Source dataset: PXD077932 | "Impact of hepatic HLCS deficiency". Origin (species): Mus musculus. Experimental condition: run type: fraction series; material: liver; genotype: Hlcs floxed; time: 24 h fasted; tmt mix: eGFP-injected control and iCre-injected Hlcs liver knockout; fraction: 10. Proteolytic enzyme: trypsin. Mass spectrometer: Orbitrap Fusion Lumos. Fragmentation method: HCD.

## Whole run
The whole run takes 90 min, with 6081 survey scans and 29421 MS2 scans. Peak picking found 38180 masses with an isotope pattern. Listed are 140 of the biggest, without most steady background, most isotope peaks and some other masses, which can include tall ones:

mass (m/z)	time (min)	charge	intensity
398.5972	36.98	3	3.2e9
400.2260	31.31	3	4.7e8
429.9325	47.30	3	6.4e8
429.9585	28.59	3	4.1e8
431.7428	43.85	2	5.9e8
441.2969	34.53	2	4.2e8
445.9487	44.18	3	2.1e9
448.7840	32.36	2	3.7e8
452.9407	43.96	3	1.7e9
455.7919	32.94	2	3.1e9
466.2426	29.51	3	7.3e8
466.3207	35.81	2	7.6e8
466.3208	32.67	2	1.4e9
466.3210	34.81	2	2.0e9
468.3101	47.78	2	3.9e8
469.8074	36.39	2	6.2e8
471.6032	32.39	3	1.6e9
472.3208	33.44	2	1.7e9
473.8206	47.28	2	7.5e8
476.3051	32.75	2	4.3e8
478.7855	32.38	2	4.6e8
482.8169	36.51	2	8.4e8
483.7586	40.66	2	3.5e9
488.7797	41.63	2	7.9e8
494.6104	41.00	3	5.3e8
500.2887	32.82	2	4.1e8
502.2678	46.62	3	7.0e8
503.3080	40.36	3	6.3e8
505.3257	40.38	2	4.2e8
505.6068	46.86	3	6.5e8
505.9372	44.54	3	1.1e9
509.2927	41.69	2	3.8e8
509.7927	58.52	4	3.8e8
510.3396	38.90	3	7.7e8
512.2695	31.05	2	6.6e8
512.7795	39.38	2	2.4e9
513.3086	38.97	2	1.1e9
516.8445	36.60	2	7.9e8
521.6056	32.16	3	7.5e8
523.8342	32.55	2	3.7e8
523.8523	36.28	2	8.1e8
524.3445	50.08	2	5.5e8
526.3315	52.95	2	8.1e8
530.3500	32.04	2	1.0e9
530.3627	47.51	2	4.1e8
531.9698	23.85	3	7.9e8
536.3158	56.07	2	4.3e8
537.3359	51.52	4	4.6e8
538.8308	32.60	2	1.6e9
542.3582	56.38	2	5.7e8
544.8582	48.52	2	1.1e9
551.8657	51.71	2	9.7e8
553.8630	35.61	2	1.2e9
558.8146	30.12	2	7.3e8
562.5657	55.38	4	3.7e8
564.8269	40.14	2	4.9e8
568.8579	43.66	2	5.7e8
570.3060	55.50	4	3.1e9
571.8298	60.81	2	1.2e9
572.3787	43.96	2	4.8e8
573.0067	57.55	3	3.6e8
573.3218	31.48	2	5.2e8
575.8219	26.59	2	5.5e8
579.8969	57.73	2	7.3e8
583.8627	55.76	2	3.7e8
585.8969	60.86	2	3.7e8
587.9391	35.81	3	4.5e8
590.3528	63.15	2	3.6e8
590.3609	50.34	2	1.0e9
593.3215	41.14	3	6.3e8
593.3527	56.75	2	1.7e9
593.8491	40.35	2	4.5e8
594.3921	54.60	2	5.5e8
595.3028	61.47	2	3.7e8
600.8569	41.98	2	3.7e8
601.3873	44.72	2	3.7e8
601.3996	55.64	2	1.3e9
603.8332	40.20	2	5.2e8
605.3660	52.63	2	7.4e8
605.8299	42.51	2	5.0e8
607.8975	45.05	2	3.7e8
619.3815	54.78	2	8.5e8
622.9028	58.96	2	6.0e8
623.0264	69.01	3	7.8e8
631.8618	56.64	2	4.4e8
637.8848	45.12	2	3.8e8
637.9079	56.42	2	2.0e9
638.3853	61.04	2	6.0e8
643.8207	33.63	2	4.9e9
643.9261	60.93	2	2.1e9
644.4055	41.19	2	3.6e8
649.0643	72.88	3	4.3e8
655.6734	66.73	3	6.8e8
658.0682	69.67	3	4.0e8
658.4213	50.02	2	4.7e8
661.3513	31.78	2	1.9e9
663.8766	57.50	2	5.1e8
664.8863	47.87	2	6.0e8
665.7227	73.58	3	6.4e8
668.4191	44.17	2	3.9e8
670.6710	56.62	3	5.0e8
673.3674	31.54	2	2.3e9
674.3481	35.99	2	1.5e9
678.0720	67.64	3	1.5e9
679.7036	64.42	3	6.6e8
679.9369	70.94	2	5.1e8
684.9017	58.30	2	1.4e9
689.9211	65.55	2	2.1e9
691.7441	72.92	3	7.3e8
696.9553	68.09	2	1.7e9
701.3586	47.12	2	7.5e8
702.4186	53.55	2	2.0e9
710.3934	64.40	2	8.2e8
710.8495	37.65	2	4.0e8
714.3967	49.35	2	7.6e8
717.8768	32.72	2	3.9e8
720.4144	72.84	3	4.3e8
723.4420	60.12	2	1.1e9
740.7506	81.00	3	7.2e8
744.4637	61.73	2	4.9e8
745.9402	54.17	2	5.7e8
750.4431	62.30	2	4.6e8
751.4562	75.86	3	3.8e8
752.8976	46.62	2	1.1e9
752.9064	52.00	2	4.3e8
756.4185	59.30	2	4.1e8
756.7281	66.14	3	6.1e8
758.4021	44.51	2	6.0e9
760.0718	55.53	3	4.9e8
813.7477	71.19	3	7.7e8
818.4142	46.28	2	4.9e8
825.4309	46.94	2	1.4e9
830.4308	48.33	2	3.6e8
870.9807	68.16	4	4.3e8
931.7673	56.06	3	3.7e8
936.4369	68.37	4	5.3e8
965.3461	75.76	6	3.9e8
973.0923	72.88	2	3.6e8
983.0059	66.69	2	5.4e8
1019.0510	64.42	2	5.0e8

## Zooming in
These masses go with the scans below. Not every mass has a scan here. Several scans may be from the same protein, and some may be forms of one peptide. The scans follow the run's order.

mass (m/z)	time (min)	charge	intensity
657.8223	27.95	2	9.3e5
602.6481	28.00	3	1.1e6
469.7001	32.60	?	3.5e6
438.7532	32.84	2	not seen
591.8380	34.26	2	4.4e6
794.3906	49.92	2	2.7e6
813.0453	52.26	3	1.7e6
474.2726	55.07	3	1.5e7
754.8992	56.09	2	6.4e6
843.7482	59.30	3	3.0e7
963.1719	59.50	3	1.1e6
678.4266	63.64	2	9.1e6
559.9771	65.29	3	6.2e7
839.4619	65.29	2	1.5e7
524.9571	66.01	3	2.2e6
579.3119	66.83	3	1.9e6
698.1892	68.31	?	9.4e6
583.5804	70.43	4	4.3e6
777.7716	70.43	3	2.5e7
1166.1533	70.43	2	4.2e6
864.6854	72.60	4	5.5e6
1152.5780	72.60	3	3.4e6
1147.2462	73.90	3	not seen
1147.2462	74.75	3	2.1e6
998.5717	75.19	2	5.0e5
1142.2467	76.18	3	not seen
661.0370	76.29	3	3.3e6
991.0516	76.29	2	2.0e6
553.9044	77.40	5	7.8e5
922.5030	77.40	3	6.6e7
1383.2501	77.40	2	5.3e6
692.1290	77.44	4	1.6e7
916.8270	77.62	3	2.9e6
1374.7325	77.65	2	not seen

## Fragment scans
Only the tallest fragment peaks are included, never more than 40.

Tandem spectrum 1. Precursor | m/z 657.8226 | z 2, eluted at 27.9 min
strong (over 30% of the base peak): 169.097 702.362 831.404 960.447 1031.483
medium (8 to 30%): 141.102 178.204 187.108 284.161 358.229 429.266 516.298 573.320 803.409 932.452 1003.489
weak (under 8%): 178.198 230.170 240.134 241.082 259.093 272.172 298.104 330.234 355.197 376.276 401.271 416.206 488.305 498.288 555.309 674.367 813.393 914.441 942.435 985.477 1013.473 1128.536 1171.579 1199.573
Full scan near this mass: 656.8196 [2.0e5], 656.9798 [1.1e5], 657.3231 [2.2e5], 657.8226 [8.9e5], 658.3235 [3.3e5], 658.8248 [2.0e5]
Best match: (tmt)-QASGEEEAPAP
P(correct): 0.99
Ions assigned: [(169.097, "y2-H2O"), (187.108, "y2"), (230.170, "intact tag"), (240.134, "int(APA)"), (241.082, "int(EE-H2O)"), (259.093, "int(EE)"), (284.161, "y3"), (330.234, "a1"), (355.197, "y4"), (358.229, "b1"), (401.271, "a2"), (429.266, "b2"), (488.305, "a3"), (498.288, "b3-H2O"), (516.298, "b3"), (555.309, "b4-H2O"), (573.320, "b4"), (674.367, "a5"), (702.362, "b5"), (803.409, "a6"), (813.393, "b6-H2O"), (831.404, "b6"), (932.452, "a7"), (942.435, "b7-H2O"), (960.447, "b7"), (1003.489, "a8"), (1013.473, "b8-H2O"), (1031.483, "b8"), (1128.536, "b9"), (1171.579, "a10"), (1199.573, "b10")]

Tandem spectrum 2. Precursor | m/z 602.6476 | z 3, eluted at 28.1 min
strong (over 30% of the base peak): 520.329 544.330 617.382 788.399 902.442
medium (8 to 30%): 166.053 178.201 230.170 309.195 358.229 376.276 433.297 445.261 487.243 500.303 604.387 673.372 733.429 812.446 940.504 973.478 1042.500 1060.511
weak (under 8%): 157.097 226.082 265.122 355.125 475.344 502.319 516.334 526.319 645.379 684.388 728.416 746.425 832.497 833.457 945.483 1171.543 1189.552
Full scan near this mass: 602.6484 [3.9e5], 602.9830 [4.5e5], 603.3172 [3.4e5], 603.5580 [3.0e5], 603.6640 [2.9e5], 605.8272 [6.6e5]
Best match: (tmt)-QSVEDNASEPSGK(tmt)
P(correct): 0.99
Ions assigned: [(230.170, "intact tag"), (309.195, "y4++"), (358.229, "b1"), (376.276, "y1"), (433.297, "y2"), (445.261, "b2"), (502.319, "y3-H2O"), (516.334, "a3"), (520.329, "y3"), (526.319, "b3-H2O"), (544.330, "b3"), (617.382, "y4"), (645.379, "a4"), (673.372, "b4"), (728.416, "y5-H2O"), (746.425, "y5"), (788.399, "b5"), (833.457, "y6"), (902.442, "b6"), (945.483, "a7"), (973.478, "b7"), (1042.500, "b8-H2O"), (1060.511, "b8"), (1171.543, "b9-H2O"), (1189.552, "b9")]

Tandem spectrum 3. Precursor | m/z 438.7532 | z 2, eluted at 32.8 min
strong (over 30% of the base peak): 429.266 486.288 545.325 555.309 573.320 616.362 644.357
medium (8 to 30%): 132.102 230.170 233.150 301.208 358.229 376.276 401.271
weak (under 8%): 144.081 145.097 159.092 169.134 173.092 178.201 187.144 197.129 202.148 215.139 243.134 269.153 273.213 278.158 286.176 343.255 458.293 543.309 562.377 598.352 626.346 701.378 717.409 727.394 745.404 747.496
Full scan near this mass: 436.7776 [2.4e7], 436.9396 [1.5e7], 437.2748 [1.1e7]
Best match: (tmt)-AGAGSATL
P(correct): 0.99
Ions assigned: [(132.102, "y1"), (145.097, "int(AT-CO)"), (173.092, "int(AT)"), (215.139, "y2-H2O"), (230.170, "intact tag"), (233.150, "y2"), (273.213, "a1"), (286.176, "y3-H2O"), (301.208, "b1"), (358.229, "b2"), (401.271, "a3"), (429.266, "b3"), (458.293, "a4"), (486.288, "b4"), (545.325, "a5"), (555.309, "b5-H2O"), (573.320, "b5"), (616.362, "a6"), (626.346, "b6-H2O"), (644.357, "b6"), (717.409, "a7"), (727.394, "b7-H2O"), (745.404, "b7")]

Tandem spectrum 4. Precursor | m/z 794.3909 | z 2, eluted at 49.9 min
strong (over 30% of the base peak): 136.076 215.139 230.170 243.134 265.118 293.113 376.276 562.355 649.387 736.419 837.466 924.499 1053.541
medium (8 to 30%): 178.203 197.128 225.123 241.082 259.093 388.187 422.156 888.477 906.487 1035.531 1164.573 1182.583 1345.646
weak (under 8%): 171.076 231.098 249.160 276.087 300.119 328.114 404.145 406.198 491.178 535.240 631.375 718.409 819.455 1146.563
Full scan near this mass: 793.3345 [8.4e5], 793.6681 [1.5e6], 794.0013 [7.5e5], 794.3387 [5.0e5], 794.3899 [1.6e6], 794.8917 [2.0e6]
Best match: EIYEESTSSWK(tmt)
P(correct): 0.99
Ions assigned: [(136.076, "imm Y"), (215.139, "a2"), (225.123, "b2-H2O"), (230.170, "intact tag"), (231.098, "int(EE-CO)"), (241.082, "int(EE-H2O)"), (243.134, "b2"), (259.093, "int(EE)"), (265.118, "int(YE-CO)"), (293.113, "int(YE)"), (376.276, "y1"), (388.187, "b3-H2O"), (404.145, "int(YEE-H2O)"), (406.198, "b3"), (422.156, "int(YEE)"), (535.240, "b4"), (562.355, "y2"), (631.375, "y3-H2O"), (649.387, "y3"), (718.409, "y4-H2O"), (736.419, "y4"), (819.455, "y5-H2O"), (837.466, "y5"), (906.487, "y6-H2O"), (924.499, "y6"), (1035.531, "y7-H2O"), (1053.541, "y7"), (1164.573, "y8-H2O"), (1182.583, "y8"), (1345.646, "y9")]

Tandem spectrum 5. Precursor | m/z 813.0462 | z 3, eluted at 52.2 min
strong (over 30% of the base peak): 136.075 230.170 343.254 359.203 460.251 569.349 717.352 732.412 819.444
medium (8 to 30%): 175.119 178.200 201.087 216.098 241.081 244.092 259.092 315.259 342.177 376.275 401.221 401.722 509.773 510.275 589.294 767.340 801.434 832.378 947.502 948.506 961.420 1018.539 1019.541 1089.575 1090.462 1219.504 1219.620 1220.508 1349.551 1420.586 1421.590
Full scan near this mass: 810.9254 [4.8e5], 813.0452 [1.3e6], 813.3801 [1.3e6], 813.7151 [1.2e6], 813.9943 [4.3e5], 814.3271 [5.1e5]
Best match: (tmt)-LPEYSQAAEEEEDQETPSR
P(correct): 0.99
Ions assigned: [(136.075, "imm Y"), (175.119, "y1"), (201.087, "int(AE)"), (216.098, "int(SQ)"), (230.170, "intact tag"), (241.081, "int(EE-H2O)"), (244.092, "int(DQ)"), (259.092, "int(EE)"), (315.259, "a1"), (342.177, "y3-NH3"), (343.254, "b1"), (359.203, "y3"), (460.251, "y4"), (569.349, "b3"), (589.294, "y5"), (717.352, "y6"), (732.412, "b4"), (801.434, "b5-H2O"), (819.444, "b5"), (832.378, "y7"), (947.502, "b6"), (948.506, "b6 isotope"), (961.420, "y8"), (1018.539, "b7"), (1019.541, "b7 isotope"), (1089.575, "b8"), (1090.462, "y9"), (1219.504, "y10")]

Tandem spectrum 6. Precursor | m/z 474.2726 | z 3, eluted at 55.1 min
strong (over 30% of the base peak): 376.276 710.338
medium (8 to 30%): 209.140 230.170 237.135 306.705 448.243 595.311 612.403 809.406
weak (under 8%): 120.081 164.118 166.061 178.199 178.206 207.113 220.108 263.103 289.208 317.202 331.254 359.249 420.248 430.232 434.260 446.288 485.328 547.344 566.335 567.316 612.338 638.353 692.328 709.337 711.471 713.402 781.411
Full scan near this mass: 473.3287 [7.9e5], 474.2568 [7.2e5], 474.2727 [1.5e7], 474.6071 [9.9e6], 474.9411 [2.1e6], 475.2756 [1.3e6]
Best match: (tmt)-SMFDVHVK(tmt)
P(correct): 0.99
Ions assigned: [(120.081, "imm F"), (209.140, "int(VH-CO)"), (230.170, "intact tag"), (237.135, "int(VH)"), (263.103, "int(FD)"), (289.208, "a1"), (306.705, "y3++"), (317.202, "b1"), (359.249, "y1-NH3"), (376.276, "y1"), (420.248, "a2"), (430.232, "b2-H2O"), (448.243, "b2"), (567.316, "a3"), (595.311, "b3"), (612.403, "y3"), (692.328, "b4-H2O"), (710.338, "b4"), (711.471, "y4"), (781.411, "a5"), (809.406, "b5")]

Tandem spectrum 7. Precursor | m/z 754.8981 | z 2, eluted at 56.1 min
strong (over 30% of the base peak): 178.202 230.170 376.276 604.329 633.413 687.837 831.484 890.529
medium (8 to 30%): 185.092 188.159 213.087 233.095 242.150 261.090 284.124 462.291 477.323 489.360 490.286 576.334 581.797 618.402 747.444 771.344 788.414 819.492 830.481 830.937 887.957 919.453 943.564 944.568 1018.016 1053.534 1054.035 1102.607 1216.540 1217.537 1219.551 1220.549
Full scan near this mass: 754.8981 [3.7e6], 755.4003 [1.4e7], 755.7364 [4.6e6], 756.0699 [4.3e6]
Best match: EMLQIM(ox)EEIK(tmt)
P(correct): 0.99
Ions assigned: [(230.170, "intact tag"), (233.095, "a2"), (261.090, "b2"), (376.276, "y1"), (489.360, "y2"), (618.402, "y3"), (747.444, "y4"), (830.481, "y5-CH4SO"), (943.564, "y6-CH4SO")]

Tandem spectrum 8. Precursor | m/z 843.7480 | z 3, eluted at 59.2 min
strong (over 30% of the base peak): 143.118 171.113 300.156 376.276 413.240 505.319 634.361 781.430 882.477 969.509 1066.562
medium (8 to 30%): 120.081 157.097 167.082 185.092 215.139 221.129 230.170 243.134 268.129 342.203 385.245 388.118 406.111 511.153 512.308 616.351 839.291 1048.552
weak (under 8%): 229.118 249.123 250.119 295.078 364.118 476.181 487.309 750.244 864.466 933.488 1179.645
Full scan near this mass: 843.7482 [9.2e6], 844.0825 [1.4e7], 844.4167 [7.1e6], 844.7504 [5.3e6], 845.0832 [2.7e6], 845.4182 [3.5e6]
Best match: unassigned

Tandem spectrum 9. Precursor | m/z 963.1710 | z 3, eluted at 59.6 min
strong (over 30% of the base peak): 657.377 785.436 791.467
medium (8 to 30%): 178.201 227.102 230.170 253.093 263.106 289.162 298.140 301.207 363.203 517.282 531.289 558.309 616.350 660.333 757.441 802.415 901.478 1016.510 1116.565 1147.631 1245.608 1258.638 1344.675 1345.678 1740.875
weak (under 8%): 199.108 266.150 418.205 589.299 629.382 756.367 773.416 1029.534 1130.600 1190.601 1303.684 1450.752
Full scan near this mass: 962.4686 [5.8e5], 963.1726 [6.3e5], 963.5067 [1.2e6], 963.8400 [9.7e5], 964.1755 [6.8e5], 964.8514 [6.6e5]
Best match: (tmt)-AQEVQPPPAPEAVVESQQLEIENR
P(correct): 0.99
Ions assigned: [(199.108, "int(PE-CO)"), (227.102, "int(PE)"), (230.170, "intact tag"), (266.150, "y4++"), (289.162, "y2"), (298.140, "int(APE)"), (301.207, "b1"), (363.203, "int(PPPA)"), (418.205, "y3"), (531.289, "y4"), (558.309, "b3"), (589.299, "int(PPPAPE)"), (629.382, "a4"), (657.377, "b4"), (660.333, "y5"), (757.441, "a5"), (773.416, "y6"), (785.436, "b5"), (901.478, "y7"), (1029.534, "y8"), (1116.565, "y9"), (1130.600, "b9-NH3"), (1147.631, "b9"), (1245.608, "y10"), (1344.675, "y11"), (1345.678, "y11 isotope"), (1740.875, "y15")]

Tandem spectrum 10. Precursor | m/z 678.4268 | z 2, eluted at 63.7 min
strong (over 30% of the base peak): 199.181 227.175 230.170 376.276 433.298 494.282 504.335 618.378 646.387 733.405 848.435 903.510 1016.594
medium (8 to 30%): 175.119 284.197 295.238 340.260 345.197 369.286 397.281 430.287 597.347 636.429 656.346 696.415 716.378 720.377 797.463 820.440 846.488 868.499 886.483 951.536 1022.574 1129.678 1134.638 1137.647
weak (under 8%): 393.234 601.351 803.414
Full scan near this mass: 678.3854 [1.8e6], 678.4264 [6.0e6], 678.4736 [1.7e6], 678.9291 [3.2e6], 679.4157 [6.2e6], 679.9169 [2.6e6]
Best match: ILLLGLDNAGK(tmt)
P(correct): 0.50
Next best: ILILGLDNAGK(tmt), probability 0.50
Ions assigned for the first candidate: [(199.181, "a2"), (227.175, "b2"), (230.170, "intact tag"), (284.197, "int(LLG)"), (340.260, "b3"), (376.276, "y1"), (397.281, "int(LLLG)"), (433.298, "y2"), (504.335, "y3"), (601.351, "y4-NH3"), (618.378, "y4"), (716.378, "y5-NH3"), (733.405, "y5"), (846.488, "y6"), (886.483, "y7-NH3"), (903.510, "y7"), (1016.594, "y8"), (1129.678, "y9")]

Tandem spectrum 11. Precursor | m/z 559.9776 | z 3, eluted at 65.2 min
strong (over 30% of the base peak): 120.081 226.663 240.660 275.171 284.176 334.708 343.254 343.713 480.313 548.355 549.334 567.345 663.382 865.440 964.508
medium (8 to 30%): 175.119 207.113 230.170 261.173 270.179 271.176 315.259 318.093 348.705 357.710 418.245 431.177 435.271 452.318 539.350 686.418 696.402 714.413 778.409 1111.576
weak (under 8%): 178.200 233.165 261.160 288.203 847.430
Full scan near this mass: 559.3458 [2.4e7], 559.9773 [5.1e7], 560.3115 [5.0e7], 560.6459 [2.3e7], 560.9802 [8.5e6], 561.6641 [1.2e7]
Best match: (tmt)-LHSFVSDDIFLR
P(correct): 0.99
Ions assigned: [(120.081, "imm F"), (175.119, "y1"), (230.170, "intact tag"), (233.165, "int(IF-CO)"), (240.660, "b2++"), (261.160, "int(IF)"), (271.176, "y2-NH3"), (275.171, "b3-H2O++"), (284.176, "b3++"), (288.203, "y2"), (315.259, "a1"), (318.093, "int(SDD)"), (343.254, "b1"), (348.705, "b4-H2O++"), (357.710, "b4++"), (418.245, "y3-NH3"), (431.177, "int(SDDI)"), (435.271, "y3"), (452.318, "a2"), (480.313, "b2"), (539.350, "a3"), (548.355, "y4"), (549.334, "b3-H2O"), (567.345, "b3"), (663.382, "y5"), (686.418, "a4"), (696.402, "b4-H2O"), (714.413, "b4"), (778.409, "y6"), (847.430, "y7-H2O"), (865.440, "y7"), (964.508, "y8"), (1111.576, "y9")]

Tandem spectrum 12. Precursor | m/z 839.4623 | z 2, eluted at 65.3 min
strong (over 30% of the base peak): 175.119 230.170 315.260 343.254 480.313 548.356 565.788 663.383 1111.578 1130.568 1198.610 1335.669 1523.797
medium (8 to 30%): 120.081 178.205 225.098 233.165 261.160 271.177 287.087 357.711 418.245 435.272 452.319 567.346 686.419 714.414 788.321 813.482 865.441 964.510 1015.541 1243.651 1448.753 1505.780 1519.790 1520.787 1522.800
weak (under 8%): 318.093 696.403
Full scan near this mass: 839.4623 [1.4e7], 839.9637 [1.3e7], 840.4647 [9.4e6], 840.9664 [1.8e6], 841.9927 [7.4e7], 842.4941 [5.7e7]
The same neutral mass as scan 11, at another charge and at about the same time. Shared peaks include that scan's b4, y1, y3, y4, y5, y7, y8 and y9.
Best match: (tmt)-LHSFVSDDIFLR
P(correct): 0.99
Ions assigned: [(120.081, "imm F"), (175.119, "y1"), (225.098, "int(HS)"), (230.170, "intact tag"), (233.165, "int(IF-CO)"), (261.160, "int(IF)"), (271.177, "y2-NH3"), (315.260, "a1"), (318.093, "int(SDD)"), (343.254, "b1"), (418.245, "y3-NH3"), (435.272, "y3"), (452.319, "a2"), (480.313, "b2"), (548.356, "y4"), (565.788, "b8++"), (567.346, "b3"), (663.383, "y5"), (686.419, "a4"), (696.403, "b4-H2O"), (714.414, "b4"), (813.482, "b5"), (865.441, "y7"), (964.510, "y8"), (1015.541, "b7"), (1111.578, "y9"), (1130.568, "b8"), (1198.610, "y10"), (1243.651, "b9"), (1335.669, "y11")]

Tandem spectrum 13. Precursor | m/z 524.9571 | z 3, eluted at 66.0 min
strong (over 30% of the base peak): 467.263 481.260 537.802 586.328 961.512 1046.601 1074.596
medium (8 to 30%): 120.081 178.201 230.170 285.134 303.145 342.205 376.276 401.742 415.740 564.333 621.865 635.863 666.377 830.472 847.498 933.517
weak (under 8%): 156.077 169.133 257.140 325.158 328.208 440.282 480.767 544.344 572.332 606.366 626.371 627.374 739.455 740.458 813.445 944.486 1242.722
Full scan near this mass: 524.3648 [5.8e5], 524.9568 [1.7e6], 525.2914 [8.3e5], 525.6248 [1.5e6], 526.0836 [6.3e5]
Best match: (tmt)-ARPEFMLPVHF
P(correct): 0.99
Ions assigned: [(120.081, "imm F"), (230.170, "intact tag"), (285.134, "y2-H2O"), (303.145, "y2"), (342.205, "b4++"), (415.740, "b5++"), (440.282, "b2-NH3"), (481.260, "b6++"), (537.802, "b7++"), (586.328, "b8++"), (635.863, "b9++"), (666.377, "b4-NH3"), (813.445, "b5-NH3"), (830.472, "b5"), (933.517, "a6"), (944.486, "b6-NH3"), (961.512, "b6"), (1046.601, "a7"), (1074.596, "b7")]

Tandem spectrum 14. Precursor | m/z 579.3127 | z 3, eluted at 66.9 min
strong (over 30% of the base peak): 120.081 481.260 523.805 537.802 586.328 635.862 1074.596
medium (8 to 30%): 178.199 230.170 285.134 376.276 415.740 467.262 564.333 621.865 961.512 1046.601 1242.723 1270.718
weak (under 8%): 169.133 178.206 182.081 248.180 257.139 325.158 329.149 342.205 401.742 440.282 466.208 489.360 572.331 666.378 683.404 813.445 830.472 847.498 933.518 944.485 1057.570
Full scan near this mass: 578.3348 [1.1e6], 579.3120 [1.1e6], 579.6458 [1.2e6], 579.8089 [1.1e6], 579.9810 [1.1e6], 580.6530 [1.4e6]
Compared with scan 13, the neutral mass is about 163.07 Da heavier. Shared peaks include that scan's b5, b5++, b6, b6++, b7, b7++, b8++ and b9++. Shifted by that mass: that scan's y2 to 466.208 (y3 here).
Best match: (tmt)-ARPEFMLPVHFY
P(correct): 0.99
Ions assigned: [(120.081, "imm F"), (182.081, "y1"), (230.170, "intact tag"), (257.139, "int(HF-CO)"), (285.134, "int(HF)"), (329.149, "y2"), (342.205, "b4++"), (415.740, "b5++"), (440.282, "b2-NH3"), (466.208, "y3"), (481.260, "b6++"), (537.802, "b7++"), (586.328, "b8++"), (635.862, "b9++"), (666.378, "b4-NH3"), (683.404, "b4"), (813.445, "b5-NH3"), (830.472, "b5"), (933.518, "a6"), (944.485, "b6-NH3"), (961.512, "b6"), (1046.601, "a7"), (1057.570, "b7-NH3"), (1074.596, "b7"), (1242.723, "a9"), (1270.718, "b9")]

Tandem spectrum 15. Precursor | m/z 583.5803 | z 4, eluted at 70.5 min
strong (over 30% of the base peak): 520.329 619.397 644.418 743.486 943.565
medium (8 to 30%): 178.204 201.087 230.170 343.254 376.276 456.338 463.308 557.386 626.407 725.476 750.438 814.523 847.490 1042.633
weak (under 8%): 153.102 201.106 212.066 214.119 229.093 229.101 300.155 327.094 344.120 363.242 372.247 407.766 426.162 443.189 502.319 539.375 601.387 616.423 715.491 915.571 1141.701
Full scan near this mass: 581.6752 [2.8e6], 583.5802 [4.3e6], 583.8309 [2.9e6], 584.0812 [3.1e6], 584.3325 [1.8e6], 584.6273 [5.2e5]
Best match: (tmt)-LITSVAEVVNNDPMVGSK(tmt)
P(correct): 0.99
Ions assigned: [(201.087, "int(AE)"), (201.106, "int(PM-CO)"), (214.119, "int(VN)"), (229.093, "int(NN)"), (229.101, "int(PM)"), (230.170, "intact tag"), (300.155, "int(VAE)"), (343.254, "b1"), (344.120, "int(NND)"), (376.276, "y1"), (443.189, "int(VNND)"), (456.338, "b2"), (463.308, "y2"), (502.319, "y3-H2O"), (520.329, "y3"), (539.375, "b3-H2O"), (557.386, "b3"), (601.387, "y4-H2O"), (616.423, "a4"), (619.397, "y4"), (626.407, "b4-H2O"), (644.418, "b4"), (715.491, "a5"), (725.476, "b5-H2O"), (743.486, "b5"), (750.438, "y5"), (814.523, "b6"), (847.490, "y6"), (915.571, "a7"), (943.565, "b7"), (1042.633, "b8"), (1141.701, "b9")]

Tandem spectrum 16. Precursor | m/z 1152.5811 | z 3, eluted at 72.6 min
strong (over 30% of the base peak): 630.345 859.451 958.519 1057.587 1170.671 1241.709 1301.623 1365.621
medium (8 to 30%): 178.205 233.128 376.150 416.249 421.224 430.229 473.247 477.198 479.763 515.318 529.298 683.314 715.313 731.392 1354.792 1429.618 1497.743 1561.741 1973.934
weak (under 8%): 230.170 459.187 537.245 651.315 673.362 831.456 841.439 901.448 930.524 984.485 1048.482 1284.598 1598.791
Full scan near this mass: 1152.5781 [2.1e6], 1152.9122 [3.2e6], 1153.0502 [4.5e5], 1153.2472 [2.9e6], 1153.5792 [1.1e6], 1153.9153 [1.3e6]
Best match: (tmt)-WVDTQVVLALPYDTPVPGYM(ox)NNTVNTM(ox)R
P(correct): 0.90
Ions assigned: [(230.170, "intact tag"), (376.150, "int(PYD)"), (416.249, "b1"), (473.247, "y4-CH4SO"), (477.198, "int(PYDT)"), (515.318, "b2"), (537.245, "y4"), (630.345, "b3"), (673.362, "y6-CH4SO"), (683.314, "y12-CH4SO++"), (715.313, "y12++"), (731.392, "b4"), (831.456, "a5"), (841.439, "b5-H2O"), (859.451, "b5"), (901.448, "y8-CH4SO"), (930.524, "a6"), (958.519, "b6"), (1048.482, "y9-CH4SO"), (1057.587, "b7"), (1170.671, "b8"), (1241.709, "b9"), (1354.792, "b10"), (1365.621, "y12-CH4SO"), (1429.618, "y12"), (1561.741, "y14-CH4SO")]

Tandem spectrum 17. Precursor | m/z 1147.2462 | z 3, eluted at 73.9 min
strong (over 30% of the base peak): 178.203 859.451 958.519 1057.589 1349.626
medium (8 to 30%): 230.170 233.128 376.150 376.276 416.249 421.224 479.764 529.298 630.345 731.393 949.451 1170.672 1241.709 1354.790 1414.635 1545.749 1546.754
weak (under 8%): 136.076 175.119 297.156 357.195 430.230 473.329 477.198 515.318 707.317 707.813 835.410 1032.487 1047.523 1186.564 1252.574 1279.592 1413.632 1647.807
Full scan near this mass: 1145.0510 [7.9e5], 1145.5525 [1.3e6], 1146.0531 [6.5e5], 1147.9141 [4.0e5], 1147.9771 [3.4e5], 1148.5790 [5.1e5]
Compared with scan 16, this peptide measures about 16.00 Da lighter. Shared peaks include scan 16's b3, b4, b5, b6, b7, b8, b9 and b10. Shifted by that mass, divided by the ion's charge: scan 16's y12 to 1413.632, y12++ to 707.317.
Best match: (tmt)-WVDTQVVLALPYDTPVPGYM(ox)NNTVNTMR
P(correct): 0.98
Ions assigned: [(136.076, "imm Y"), (175.119, "y1"), (230.170, "intact tag"), (376.150, "int(PYD)"), (416.249, "b1"), (477.198, "int(PYDT)"), (515.318, "b2"), (630.345, "b3"), (707.317, "y12++"), (707.813, "y12++ isotope"), (731.393, "b4"), (835.410, "y7"), (859.451, "b5"), (949.451, "y8"), (958.519, "b6"), (1032.487, "y9-CH4SO"), (1057.589, "b7"), (1170.672, "b8"), (1241.709, "b9"), (1252.574, "y11-CH4SO"), (1349.626, "y12-CH4SO"), (1354.790, "b10"), (1413.632, "y12"), (1414.635, "y12 isotope"), (1545.749, "y14-CH4SO"), (1546.754, "y14-CH4SO isotope")]

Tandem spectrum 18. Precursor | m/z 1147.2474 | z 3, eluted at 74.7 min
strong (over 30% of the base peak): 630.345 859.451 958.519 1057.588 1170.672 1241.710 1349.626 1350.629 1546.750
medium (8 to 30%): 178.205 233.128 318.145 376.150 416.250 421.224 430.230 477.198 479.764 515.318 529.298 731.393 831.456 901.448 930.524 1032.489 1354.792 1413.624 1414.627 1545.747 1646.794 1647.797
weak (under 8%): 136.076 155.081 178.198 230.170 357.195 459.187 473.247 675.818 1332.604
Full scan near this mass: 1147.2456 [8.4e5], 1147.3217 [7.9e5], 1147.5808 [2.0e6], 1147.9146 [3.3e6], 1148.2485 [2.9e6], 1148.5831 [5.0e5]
Best match: (tmt)-WVDTQVVLALPYDTPVPGYM(ox)NNTVNTMR
P(correct): 0.45
Next best: (tmt)-WVDTQVVLALPYDTPVPGYMNNTVNTM(ox)R, probability 0.40
Ions assigned for the first candidate: [(136.076, "imm Y"), (155.081, "int(PG)"), (230.170, "intact tag"), (318.145, "int(PGY)"), (376.150, "int(PYD)"), (416.250, "b1"), (477.198, "int(PYDT)"), (515.318, "b2"), (630.345, "b3"), (731.393, "b4"), (831.456, "a5"), (859.451, "b5"), (930.524, "a6"), (958.519, "b6"), (1032.489, "y9-CH4SO"), (1057.588, "b7"), (1170.672, "b8"), (1241.710, "b9"), (1349.626, "y12-CH4SO"), (1350.629, "y12-CH4SO isotope"), (1354.792, "b10"), (1413.624, "y12"), (1414.627, "y12 isotope"), (1545.747, "y14-CH4SO"), (1546.750, "y14-CH4SO isotope"), (1646.794, "y15-CH4SO"), (1647.797, "y15-CH4SO isotope")]

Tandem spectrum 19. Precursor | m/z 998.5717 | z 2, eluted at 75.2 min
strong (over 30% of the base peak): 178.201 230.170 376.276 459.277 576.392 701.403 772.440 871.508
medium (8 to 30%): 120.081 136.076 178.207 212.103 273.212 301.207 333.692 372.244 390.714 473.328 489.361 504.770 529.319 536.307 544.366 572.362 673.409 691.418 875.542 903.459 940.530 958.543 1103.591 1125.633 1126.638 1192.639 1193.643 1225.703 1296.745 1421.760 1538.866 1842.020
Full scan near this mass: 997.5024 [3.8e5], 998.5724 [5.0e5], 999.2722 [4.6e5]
Best match: (tmt)-AASLEAVSYAIDSLK(tmt)
P(correct): 0.99
Ions assigned: [(136.076, "imm Y"), (230.170, "intact tag"), (273.212, "a1"), (301.207, "b1"), (372.244, "b2"), (376.276, "y1"), (459.277, "b3"), (489.361, "y2"), (544.366, "a4"), (572.362, "b4"), (576.392, "y3"), (673.409, "y4-H2O"), (691.418, "y4"), (701.403, "b5"), (772.440, "b6"), (871.508, "b7"), (875.542, "y6"), (940.530, "b8-H2O"), (958.543, "b8"), (1103.591, "b9-H2O"), (1125.633, "y8"), (1126.638, "y8 isotope"), (1192.639, "b10")]

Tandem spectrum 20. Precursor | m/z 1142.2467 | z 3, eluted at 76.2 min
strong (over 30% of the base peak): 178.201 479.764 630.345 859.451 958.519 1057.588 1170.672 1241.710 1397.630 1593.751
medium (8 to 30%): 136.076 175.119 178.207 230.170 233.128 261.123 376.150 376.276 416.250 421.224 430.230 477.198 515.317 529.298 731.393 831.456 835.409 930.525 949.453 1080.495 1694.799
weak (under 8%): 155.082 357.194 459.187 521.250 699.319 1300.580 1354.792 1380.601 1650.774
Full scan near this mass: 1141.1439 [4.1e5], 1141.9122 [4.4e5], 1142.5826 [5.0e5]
Best match: (tmt)-WVDTQVVLALPYDTPVPGYMNNTVNTMR isolated at M+1
P(correct): 0.99
Ions assigned: [(136.076, "imm Y"), (155.082, "int(PG)"), (175.119, "y1"), (230.170, "intact tag"), (233.128, "int(PY-CO)"), (261.123, "int(PY)"), (376.150, "int(PYD)"), (416.250, "b1"), (477.198, "int(PYDT)"), (515.317, "b2"), (521.250, "y4"), (630.345, "b3"), (699.319, "y12++"), (731.393, "b4"), (831.456, "a5"), (835.409, "y7"), (859.451, "b5"), (930.525, "a6"), (949.453, "y8"), (958.519, "b6"), (1057.588, "b7"), (1080.495, "y9"), (1170.672, "b8"), (1241.710, "b9"), (1300.580, "y11"), (1354.792, "b10"), (1380.601, "y12-NH3"), (1397.630, "y12"), (1593.751, "y14"), (1694.799, "y15")]

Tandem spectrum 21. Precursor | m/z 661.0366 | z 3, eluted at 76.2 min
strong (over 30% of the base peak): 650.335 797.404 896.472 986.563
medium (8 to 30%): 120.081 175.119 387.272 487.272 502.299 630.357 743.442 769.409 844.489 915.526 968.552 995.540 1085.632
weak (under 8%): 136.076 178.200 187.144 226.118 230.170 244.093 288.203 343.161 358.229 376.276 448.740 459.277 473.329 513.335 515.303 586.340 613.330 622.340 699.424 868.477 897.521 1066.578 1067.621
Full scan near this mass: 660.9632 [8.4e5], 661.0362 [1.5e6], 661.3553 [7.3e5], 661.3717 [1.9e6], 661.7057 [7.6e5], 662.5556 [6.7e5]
Best match: (tmt)-QEYFVVAATLQDVIR
P(correct): 0.99
Ions assigned: [(120.081, "imm F"), (136.076, "imm Y"), (175.119, "y1"), (230.170, "intact tag"), (244.093, "int(QD)"), (288.203, "y2"), (343.161, "int(QDV)"), (358.229, "b1"), (387.272, "y3"), (459.277, "a2"), (487.272, "b2"), (502.299, "y4"), (613.330, "y5-NH3"), (622.340, "a3"), (630.357, "y5"), (650.335, "b3"), (743.442, "y6"), (769.409, "a4"), (797.404, "b4"), (844.489, "y7"), (868.477, "a5"), (896.472, "b5"), (897.521, "y8-H2O"), (915.526, "y8"), (968.552, "y9-H2O"), (986.563, "y9"), (995.540, "b6"), (1066.578, "b7"), (1067.621, "y10-H2O"), (1085.632, "y10")]

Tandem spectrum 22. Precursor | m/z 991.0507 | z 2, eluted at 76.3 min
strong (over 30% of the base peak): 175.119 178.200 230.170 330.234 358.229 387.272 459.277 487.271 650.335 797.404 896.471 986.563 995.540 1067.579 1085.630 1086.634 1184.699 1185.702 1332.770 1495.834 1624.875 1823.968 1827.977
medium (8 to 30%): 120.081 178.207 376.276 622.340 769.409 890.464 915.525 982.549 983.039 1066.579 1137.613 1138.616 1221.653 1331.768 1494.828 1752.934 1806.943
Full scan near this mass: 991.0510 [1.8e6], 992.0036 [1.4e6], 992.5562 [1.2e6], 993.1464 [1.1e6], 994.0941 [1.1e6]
Same neutral mass as scan 21, in a different charge state and at about the same time. The peaks in common include that scan's b5, b6, b7, y1, y3, y8, y9 and y10.
Best match: (tmt)-QEYFVVAATLQDVIR
P(correct): 0.99
Ions assigned: [(120.081, "imm F"), (175.119, "y1"), (230.170, "intact tag"), (330.234, "a1"), (358.229, "b1"), (387.272, "y3"), (459.277, "a2"), (487.271, "b2"), (622.340, "a3"), (650.335, "b3"), (769.409, "a4"), (797.404, "b4"), (896.471, "b5"), (915.525, "y8"), (986.563, "y9"), (995.540, "b6"), (1066.579, "b7"), (1085.630, "y10"), (1086.634, "y10 isotope"), (1137.613, "b8"), (1138.616, "b8 isotope"), (1184.699, "y11"), (1331.768, "y12"), (1494.828, "y13")]

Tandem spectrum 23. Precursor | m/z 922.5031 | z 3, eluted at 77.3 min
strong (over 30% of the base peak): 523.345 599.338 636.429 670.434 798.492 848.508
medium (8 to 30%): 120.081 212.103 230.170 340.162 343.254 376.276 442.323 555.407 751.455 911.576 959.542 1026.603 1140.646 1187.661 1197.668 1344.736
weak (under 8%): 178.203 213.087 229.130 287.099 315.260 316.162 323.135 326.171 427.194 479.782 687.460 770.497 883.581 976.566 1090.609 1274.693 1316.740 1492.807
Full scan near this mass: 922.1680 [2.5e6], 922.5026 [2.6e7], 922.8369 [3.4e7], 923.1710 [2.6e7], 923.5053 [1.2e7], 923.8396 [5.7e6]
Best match: (tmt)-LVIDQIDNGFFSPNQPDLFK(tmt)
P(correct): 0.99
Ions assigned: [(120.081, "imm F"), (212.103, "int(PN)"), (213.087, "int(PD)"), (230.170, "intact tag"), (287.099, "int(DNG)"), (315.260, "a1"), (326.171, "int(PDL)"), (340.162, "int(PNQ)"), (343.254, "b1"), (376.276, "y1"), (427.194, "int(SPNQ)"), (442.323, "b2"), (479.782, "y6-H2O++"), (523.345, "y2"), (555.407, "b3"), (636.429, "y3"), (670.434, "b4"), (751.455, "y4"), (770.497, "a5"), (798.492, "b5"), (848.508, "y5"), (883.581, "a6"), (911.576, "b6"), (959.542, "y6-NH3"), (976.566, "y6"), (1026.603, "b7"), (1090.609, "y7"), (1140.646, "b8"), (1187.661, "y8"), (1197.668, "b9"), (1274.693, "y9"), (1316.740, "a10"), (1344.736, "b10")]

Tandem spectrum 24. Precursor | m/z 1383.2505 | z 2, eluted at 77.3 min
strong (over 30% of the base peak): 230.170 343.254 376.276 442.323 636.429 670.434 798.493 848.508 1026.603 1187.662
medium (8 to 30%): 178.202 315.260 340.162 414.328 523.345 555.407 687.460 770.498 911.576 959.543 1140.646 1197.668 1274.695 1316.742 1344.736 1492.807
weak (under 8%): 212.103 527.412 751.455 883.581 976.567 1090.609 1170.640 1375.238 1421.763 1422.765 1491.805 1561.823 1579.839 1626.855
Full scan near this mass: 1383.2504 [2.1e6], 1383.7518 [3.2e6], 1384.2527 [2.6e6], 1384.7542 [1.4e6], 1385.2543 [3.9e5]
The same neutral mass as scan 23, at another charge and at about the same time. Recurring here: that scan's y2, y3, y4, y5, y6, y7, y8 and y9.
Best match: (tmt)-LVIDQIDNGFFSPNQPDLFK(tmt)
P(correct): 0.99
Ions assigned: [(212.103, "int(PN)"), (230.170, "intact tag"), (315.260, "a1"), (340.162, "int(PNQ)"), (343.254, "b1"), (376.276, "y1"), (414.328, "a2"), (442.323, "b2"), (523.345, "y2"), (527.412, "a3"), (555.407, "b3"), (636.429, "y3"), (670.434, "b4"), (751.455, "y4"), (770.498, "a5"), (798.493, "b5"), (848.508, "y5"), (883.581, "a6"), (911.576, "b6"), (959.543, "y6-NH3"), (976.567, "y6"), (1026.603, "b7"), (1090.609, "y7"), (1140.646, "b8"), (1170.640, "y8-NH3"), (1187.662, "y8"), (1197.668, "b9"), (1274.695, "y9"), (1316.742, "a10"), (1344.736, "b10"), (1421.763, "y10"), (1422.765, "y10 isotope"), (1491.805, "b11"), (1492.807, "b11 isotope"), (1561.823, "b12-NH3")]

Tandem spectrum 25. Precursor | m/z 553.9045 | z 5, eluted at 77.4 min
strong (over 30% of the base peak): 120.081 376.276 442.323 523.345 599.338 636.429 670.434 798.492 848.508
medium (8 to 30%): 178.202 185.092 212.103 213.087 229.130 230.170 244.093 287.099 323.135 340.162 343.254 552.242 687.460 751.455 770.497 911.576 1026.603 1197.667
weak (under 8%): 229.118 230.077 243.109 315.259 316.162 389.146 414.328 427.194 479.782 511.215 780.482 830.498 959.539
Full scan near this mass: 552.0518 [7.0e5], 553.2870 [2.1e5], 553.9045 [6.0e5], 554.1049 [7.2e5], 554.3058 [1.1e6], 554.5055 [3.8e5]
Same neutral mass as scan 24, in a different charge state and at about the same time. Shared peaks include that scan's b6, b7, b9, y1, y2, y3, y4 and y5.
Best match: (tmt)-LVIDQIDNGFFSPNQPDLFK(tmt)
P(correct): 0.99
Ions assigned: [(120.081, "imm F"), (185.092, "int(SP)"), (212.103, "int(PN)"), (213.087, "int(PD)"), (229.118, "int(ID)"), (230.077, "int(DN)"), (230.170, "intact tag"), (243.109, "int(NQ)"), (244.093, "int(DQ)"), (287.099, "int(DNG)"), (315.259, "a1"), (340.162, "int(PNQ)"), (343.254, "b1"), (376.276, "y1"), (414.328, "a2"), (427.194, "int(SPNQ)"), (442.323, "b2"), (479.782, "y6-H2O++"), (523.345, "y2"), (552.242, "int(PNQPD)"), (636.429, "y3"), (670.434, "b4"), (751.455, "y4"), (770.497, "a5"), (780.482, "b5-H2O"), (798.492, "b5"), (830.498, "y5-H2O"), (848.508, "y5"), (911.576, "b6"), (959.539, "y6-NH3"), (1026.603, "b7"), (1197.667, "b9")]

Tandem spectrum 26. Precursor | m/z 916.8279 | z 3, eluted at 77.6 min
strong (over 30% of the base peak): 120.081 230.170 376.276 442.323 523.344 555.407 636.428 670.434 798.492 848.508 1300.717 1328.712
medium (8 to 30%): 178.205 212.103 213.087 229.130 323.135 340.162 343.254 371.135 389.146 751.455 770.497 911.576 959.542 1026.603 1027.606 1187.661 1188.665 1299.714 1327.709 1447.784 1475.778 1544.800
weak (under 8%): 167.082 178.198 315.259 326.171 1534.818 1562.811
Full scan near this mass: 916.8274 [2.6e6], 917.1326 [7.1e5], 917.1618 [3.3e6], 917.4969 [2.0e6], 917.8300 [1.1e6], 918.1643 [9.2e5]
Relative to scan 25, this peptide measures about 17.02 Da lighter. The peaks in common include that scan's b5, b6, b7, y1, y2, y3, y4 and y5.
Best match: (tmt)-LVIDQIDN(-nh3)GFFSPNQPDLFK(tmt)
P(correct): 0.70
Ions assigned: [(120.081, "imm F"), (212.103, "int(PN)"), (213.087, "int(PD)"), (230.170, "intact tag"), (315.259, "a1"), (326.171, "int(PDL)"), (340.162, "int(PNQ)"), (343.254, "b1"), (376.276, "y1"), (442.323, "b2"), (523.344, "y2"), (555.407, "b3"), (636.428, "y3"), (670.434, "b4"), (751.455, "y4"), (770.497, "a5"), (798.492, "b5"), (848.508, "y5"), (911.576, "b6"), (959.542, "y6-NH3"), (1026.603, "b7"), (1027.606, "b7 isotope"), (1187.661, "y8"), (1188.665, "y8 isotope"), (1299.714, "a10"), (1300.717, "a10 isotope"), (1327.709, "b10"), (1328.712, "b10 isotope")]

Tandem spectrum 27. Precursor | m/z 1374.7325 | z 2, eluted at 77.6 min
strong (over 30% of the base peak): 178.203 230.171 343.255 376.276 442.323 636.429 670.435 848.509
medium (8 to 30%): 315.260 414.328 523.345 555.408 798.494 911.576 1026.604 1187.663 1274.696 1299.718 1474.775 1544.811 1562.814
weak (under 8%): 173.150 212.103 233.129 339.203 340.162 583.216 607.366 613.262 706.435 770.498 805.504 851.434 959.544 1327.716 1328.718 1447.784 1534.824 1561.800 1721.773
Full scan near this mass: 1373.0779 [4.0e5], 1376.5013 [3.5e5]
Against scan 25, this peptide measures about 17.04 Da lighter. The peaks in common include that scan's b4, b5, b6, b7, y1, y2, y3 and y5.
Best match: (tmt)-LVIDQIDN(-nh3)GFFSPNQPDLFK(tmt)
P(correct): 0.70
Ions assigned: [(212.103, "int(PN)"), (230.171, "intact tag"), (315.260, "a1"), (340.162, "int(PNQ)"), (343.255, "b1"), (376.276, "y1"), (414.328, "a2"), (442.323, "b2"), (523.345, "y2"), (555.408, "b3"), (636.429, "y3"), (670.435, "b4"), (770.498, "a5"), (798.494, "b5"), (848.509, "y5"), (911.576, "b6"), (959.544, "y6-NH3"), (1026.604, "b7"), (1187.663, "y8"), (1274.696, "y9"), (1299.718, "a10"), (1327.716, "b10"), (1328.718, "b10 isotope"), (1474.775, "b11"), (1561.800, "b12")]

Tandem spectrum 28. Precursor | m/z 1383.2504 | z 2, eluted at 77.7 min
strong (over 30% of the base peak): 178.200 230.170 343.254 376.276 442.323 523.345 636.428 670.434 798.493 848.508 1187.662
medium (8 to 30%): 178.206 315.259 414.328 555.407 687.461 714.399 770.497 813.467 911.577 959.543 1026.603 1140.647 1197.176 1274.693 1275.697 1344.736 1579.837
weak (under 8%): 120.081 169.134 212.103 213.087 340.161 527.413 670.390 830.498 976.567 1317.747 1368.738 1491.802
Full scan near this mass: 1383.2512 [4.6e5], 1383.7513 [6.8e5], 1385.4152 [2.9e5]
The same neutral mass as scan 25, at another charge and at about the same time. Shared peaks include that scan's b4, b5, b6, b7, y1, y2, y3 and y5.
Best match: (tmt)-LVIDQIDNGFFSPNQPDLFK(tmt)
P(correct): 0.99
Ions assigned: [(120.081, "imm F"), (212.103, "int(PN)"), (213.087, "int(PD)"), (230.170, "intact tag"), (315.259, "a1"), (340.161, "int(PNQ)"), (343.254, "b1"), (376.276, "y1"), (414.328, "a2"), (442.323, "b2"), (523.345, "y2"), (527.413, "a3"), (555.407, "b3"), (636.428, "y3"), (670.434, "b4"), (770.497, "a5"), (798.493, "b5"), (830.498, "y5-H2O"), (848.508, "y5"), (911.577, "b6"), (959.543, "y6-NH3"), (976.567, "y6"), (1026.603, "b7"), (1140.647, "b8"), (1187.662, "y8"), (1274.693, "y9"), (1275.697, "y9 isotope"), (1344.736, "b10"), (1491.802, "b11")]

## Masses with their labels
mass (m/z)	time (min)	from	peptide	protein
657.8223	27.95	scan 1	(tmt)-QASGEEEAPAP	Spg7
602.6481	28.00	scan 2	(tmt)-QSVEDNASEPSGK(tmt)	Mocs2
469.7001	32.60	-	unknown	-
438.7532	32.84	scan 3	(tmt)-AGAGSATL	Mdh2
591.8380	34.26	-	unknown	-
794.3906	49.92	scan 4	EIYEESTSSWK(tmt)	Mocs2
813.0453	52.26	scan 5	(tmt)-LPEYSQAAEEEEDQETPSR	Acin1
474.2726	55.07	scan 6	(tmt)-SMFDVHVK(tmt)	Pygl (or a close relative)
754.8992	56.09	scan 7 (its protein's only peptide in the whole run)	EMLQIM(ox)EEIK(tmt)	Agxt (rests on one peptide)
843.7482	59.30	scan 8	unknown	-
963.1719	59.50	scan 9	(tmt)-AQEVQPPPAPEAVVESQQLEIENR	Stat2
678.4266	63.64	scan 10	ILLLGLDNAGK(tmt) (I or L uncertain)	Arl3 (or a close relative)
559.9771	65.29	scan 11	(tmt)-LHSFVSDDIFLR	Pygl
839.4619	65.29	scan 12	(tmt)-LHSFVSDDIFLR	Pygl
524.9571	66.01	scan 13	(tmt)-ARPEFMLPVHF	Pygl
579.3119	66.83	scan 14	(tmt)-ARPEFMLPVHFY	Pygl
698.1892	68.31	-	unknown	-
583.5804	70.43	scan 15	(tmt)-LITSVAEVVNNDPMVGSK(tmt)	Pygl
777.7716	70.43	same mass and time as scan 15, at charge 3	(tmt)-LITSVAEVVNNDPMVGSK(tmt)	Pygl
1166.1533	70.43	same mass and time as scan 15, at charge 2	(tmt)-LITSVAEVVNNDPMVGSK(tmt)	Pygl
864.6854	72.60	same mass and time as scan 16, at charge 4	(tmt)-WVDTQVVLALPYDTPVPGYM(ox)NNTVNTM(ox)R	Pygl
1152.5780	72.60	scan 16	(tmt)-WVDTQVVLALPYDTPVPGYM(ox)NNTVNTM(ox)R	Pygl
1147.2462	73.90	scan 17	(tmt)-WVDTQVVLALPYDTPVPGYM(ox)NNTVNTMR	Pygl
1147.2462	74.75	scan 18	(tmt)-WVDTQVVLALPYDTPVPGYM(ox)NNTVNTMR (site uncertain)	Pygl
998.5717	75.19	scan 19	(tmt)-AASLEAVSYAIDSLK(tmt)	Mocs2
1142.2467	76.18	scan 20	(tmt)-WVDTQVVLALPYDTPVPGYMNNTVNTMR isolated at M+1	Pygl
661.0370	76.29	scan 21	(tmt)-QEYFVVAATLQDVIR	Pygl
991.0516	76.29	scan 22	(tmt)-QEYFVVAATLQDVIR	Pygl
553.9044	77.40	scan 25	(tmt)-LVIDQIDNGFFSPNQPDLFK(tmt)	Pygl
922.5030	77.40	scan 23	(tmt)-LVIDQIDNGFFSPNQPDLFK(tmt)	Pygl
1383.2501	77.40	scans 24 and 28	(tmt)-LVIDQIDNGFFSPNQPDLFK(tmt)	Pygl
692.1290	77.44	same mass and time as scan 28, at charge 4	(tmt)-LVIDQIDNGFFSPNQPDLFK(tmt)	Pygl
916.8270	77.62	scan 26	(tmt)-LVIDQIDN(-nh3)GFFSPNQPDLFK(tmt) (uncertain)	Pygl, if the peptide is right
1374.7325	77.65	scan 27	(tmt)-LVIDQIDN(-nh3)GFFSPNQPDLFK(tmt) (uncertain)	Pygl, if the peptide is right

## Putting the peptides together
- Scans 2, 4 and 19: 3 peptides of Molybdopterin synthase catalytic subunit (Mocs2, Q9Z223). These scans cover residues 22-34, 145-159 and 168-178 of its 189 residues.
- Scans 6, 11, 12, 13, 14, 15, 16, 17, 18, 20, 21, 22, 23, 24, 25 and 28: 8 peptides of Glycogen phosphorylase, liver form (Pygl, Q9ET01). These scans cover residues 193-204, 216-243, 296-310, 522-533, 562-569, 623-640 and 741-760 of its 850 residues. 1 of the peptides could also come from a close relative. Scans 26 and 27 may belong here too.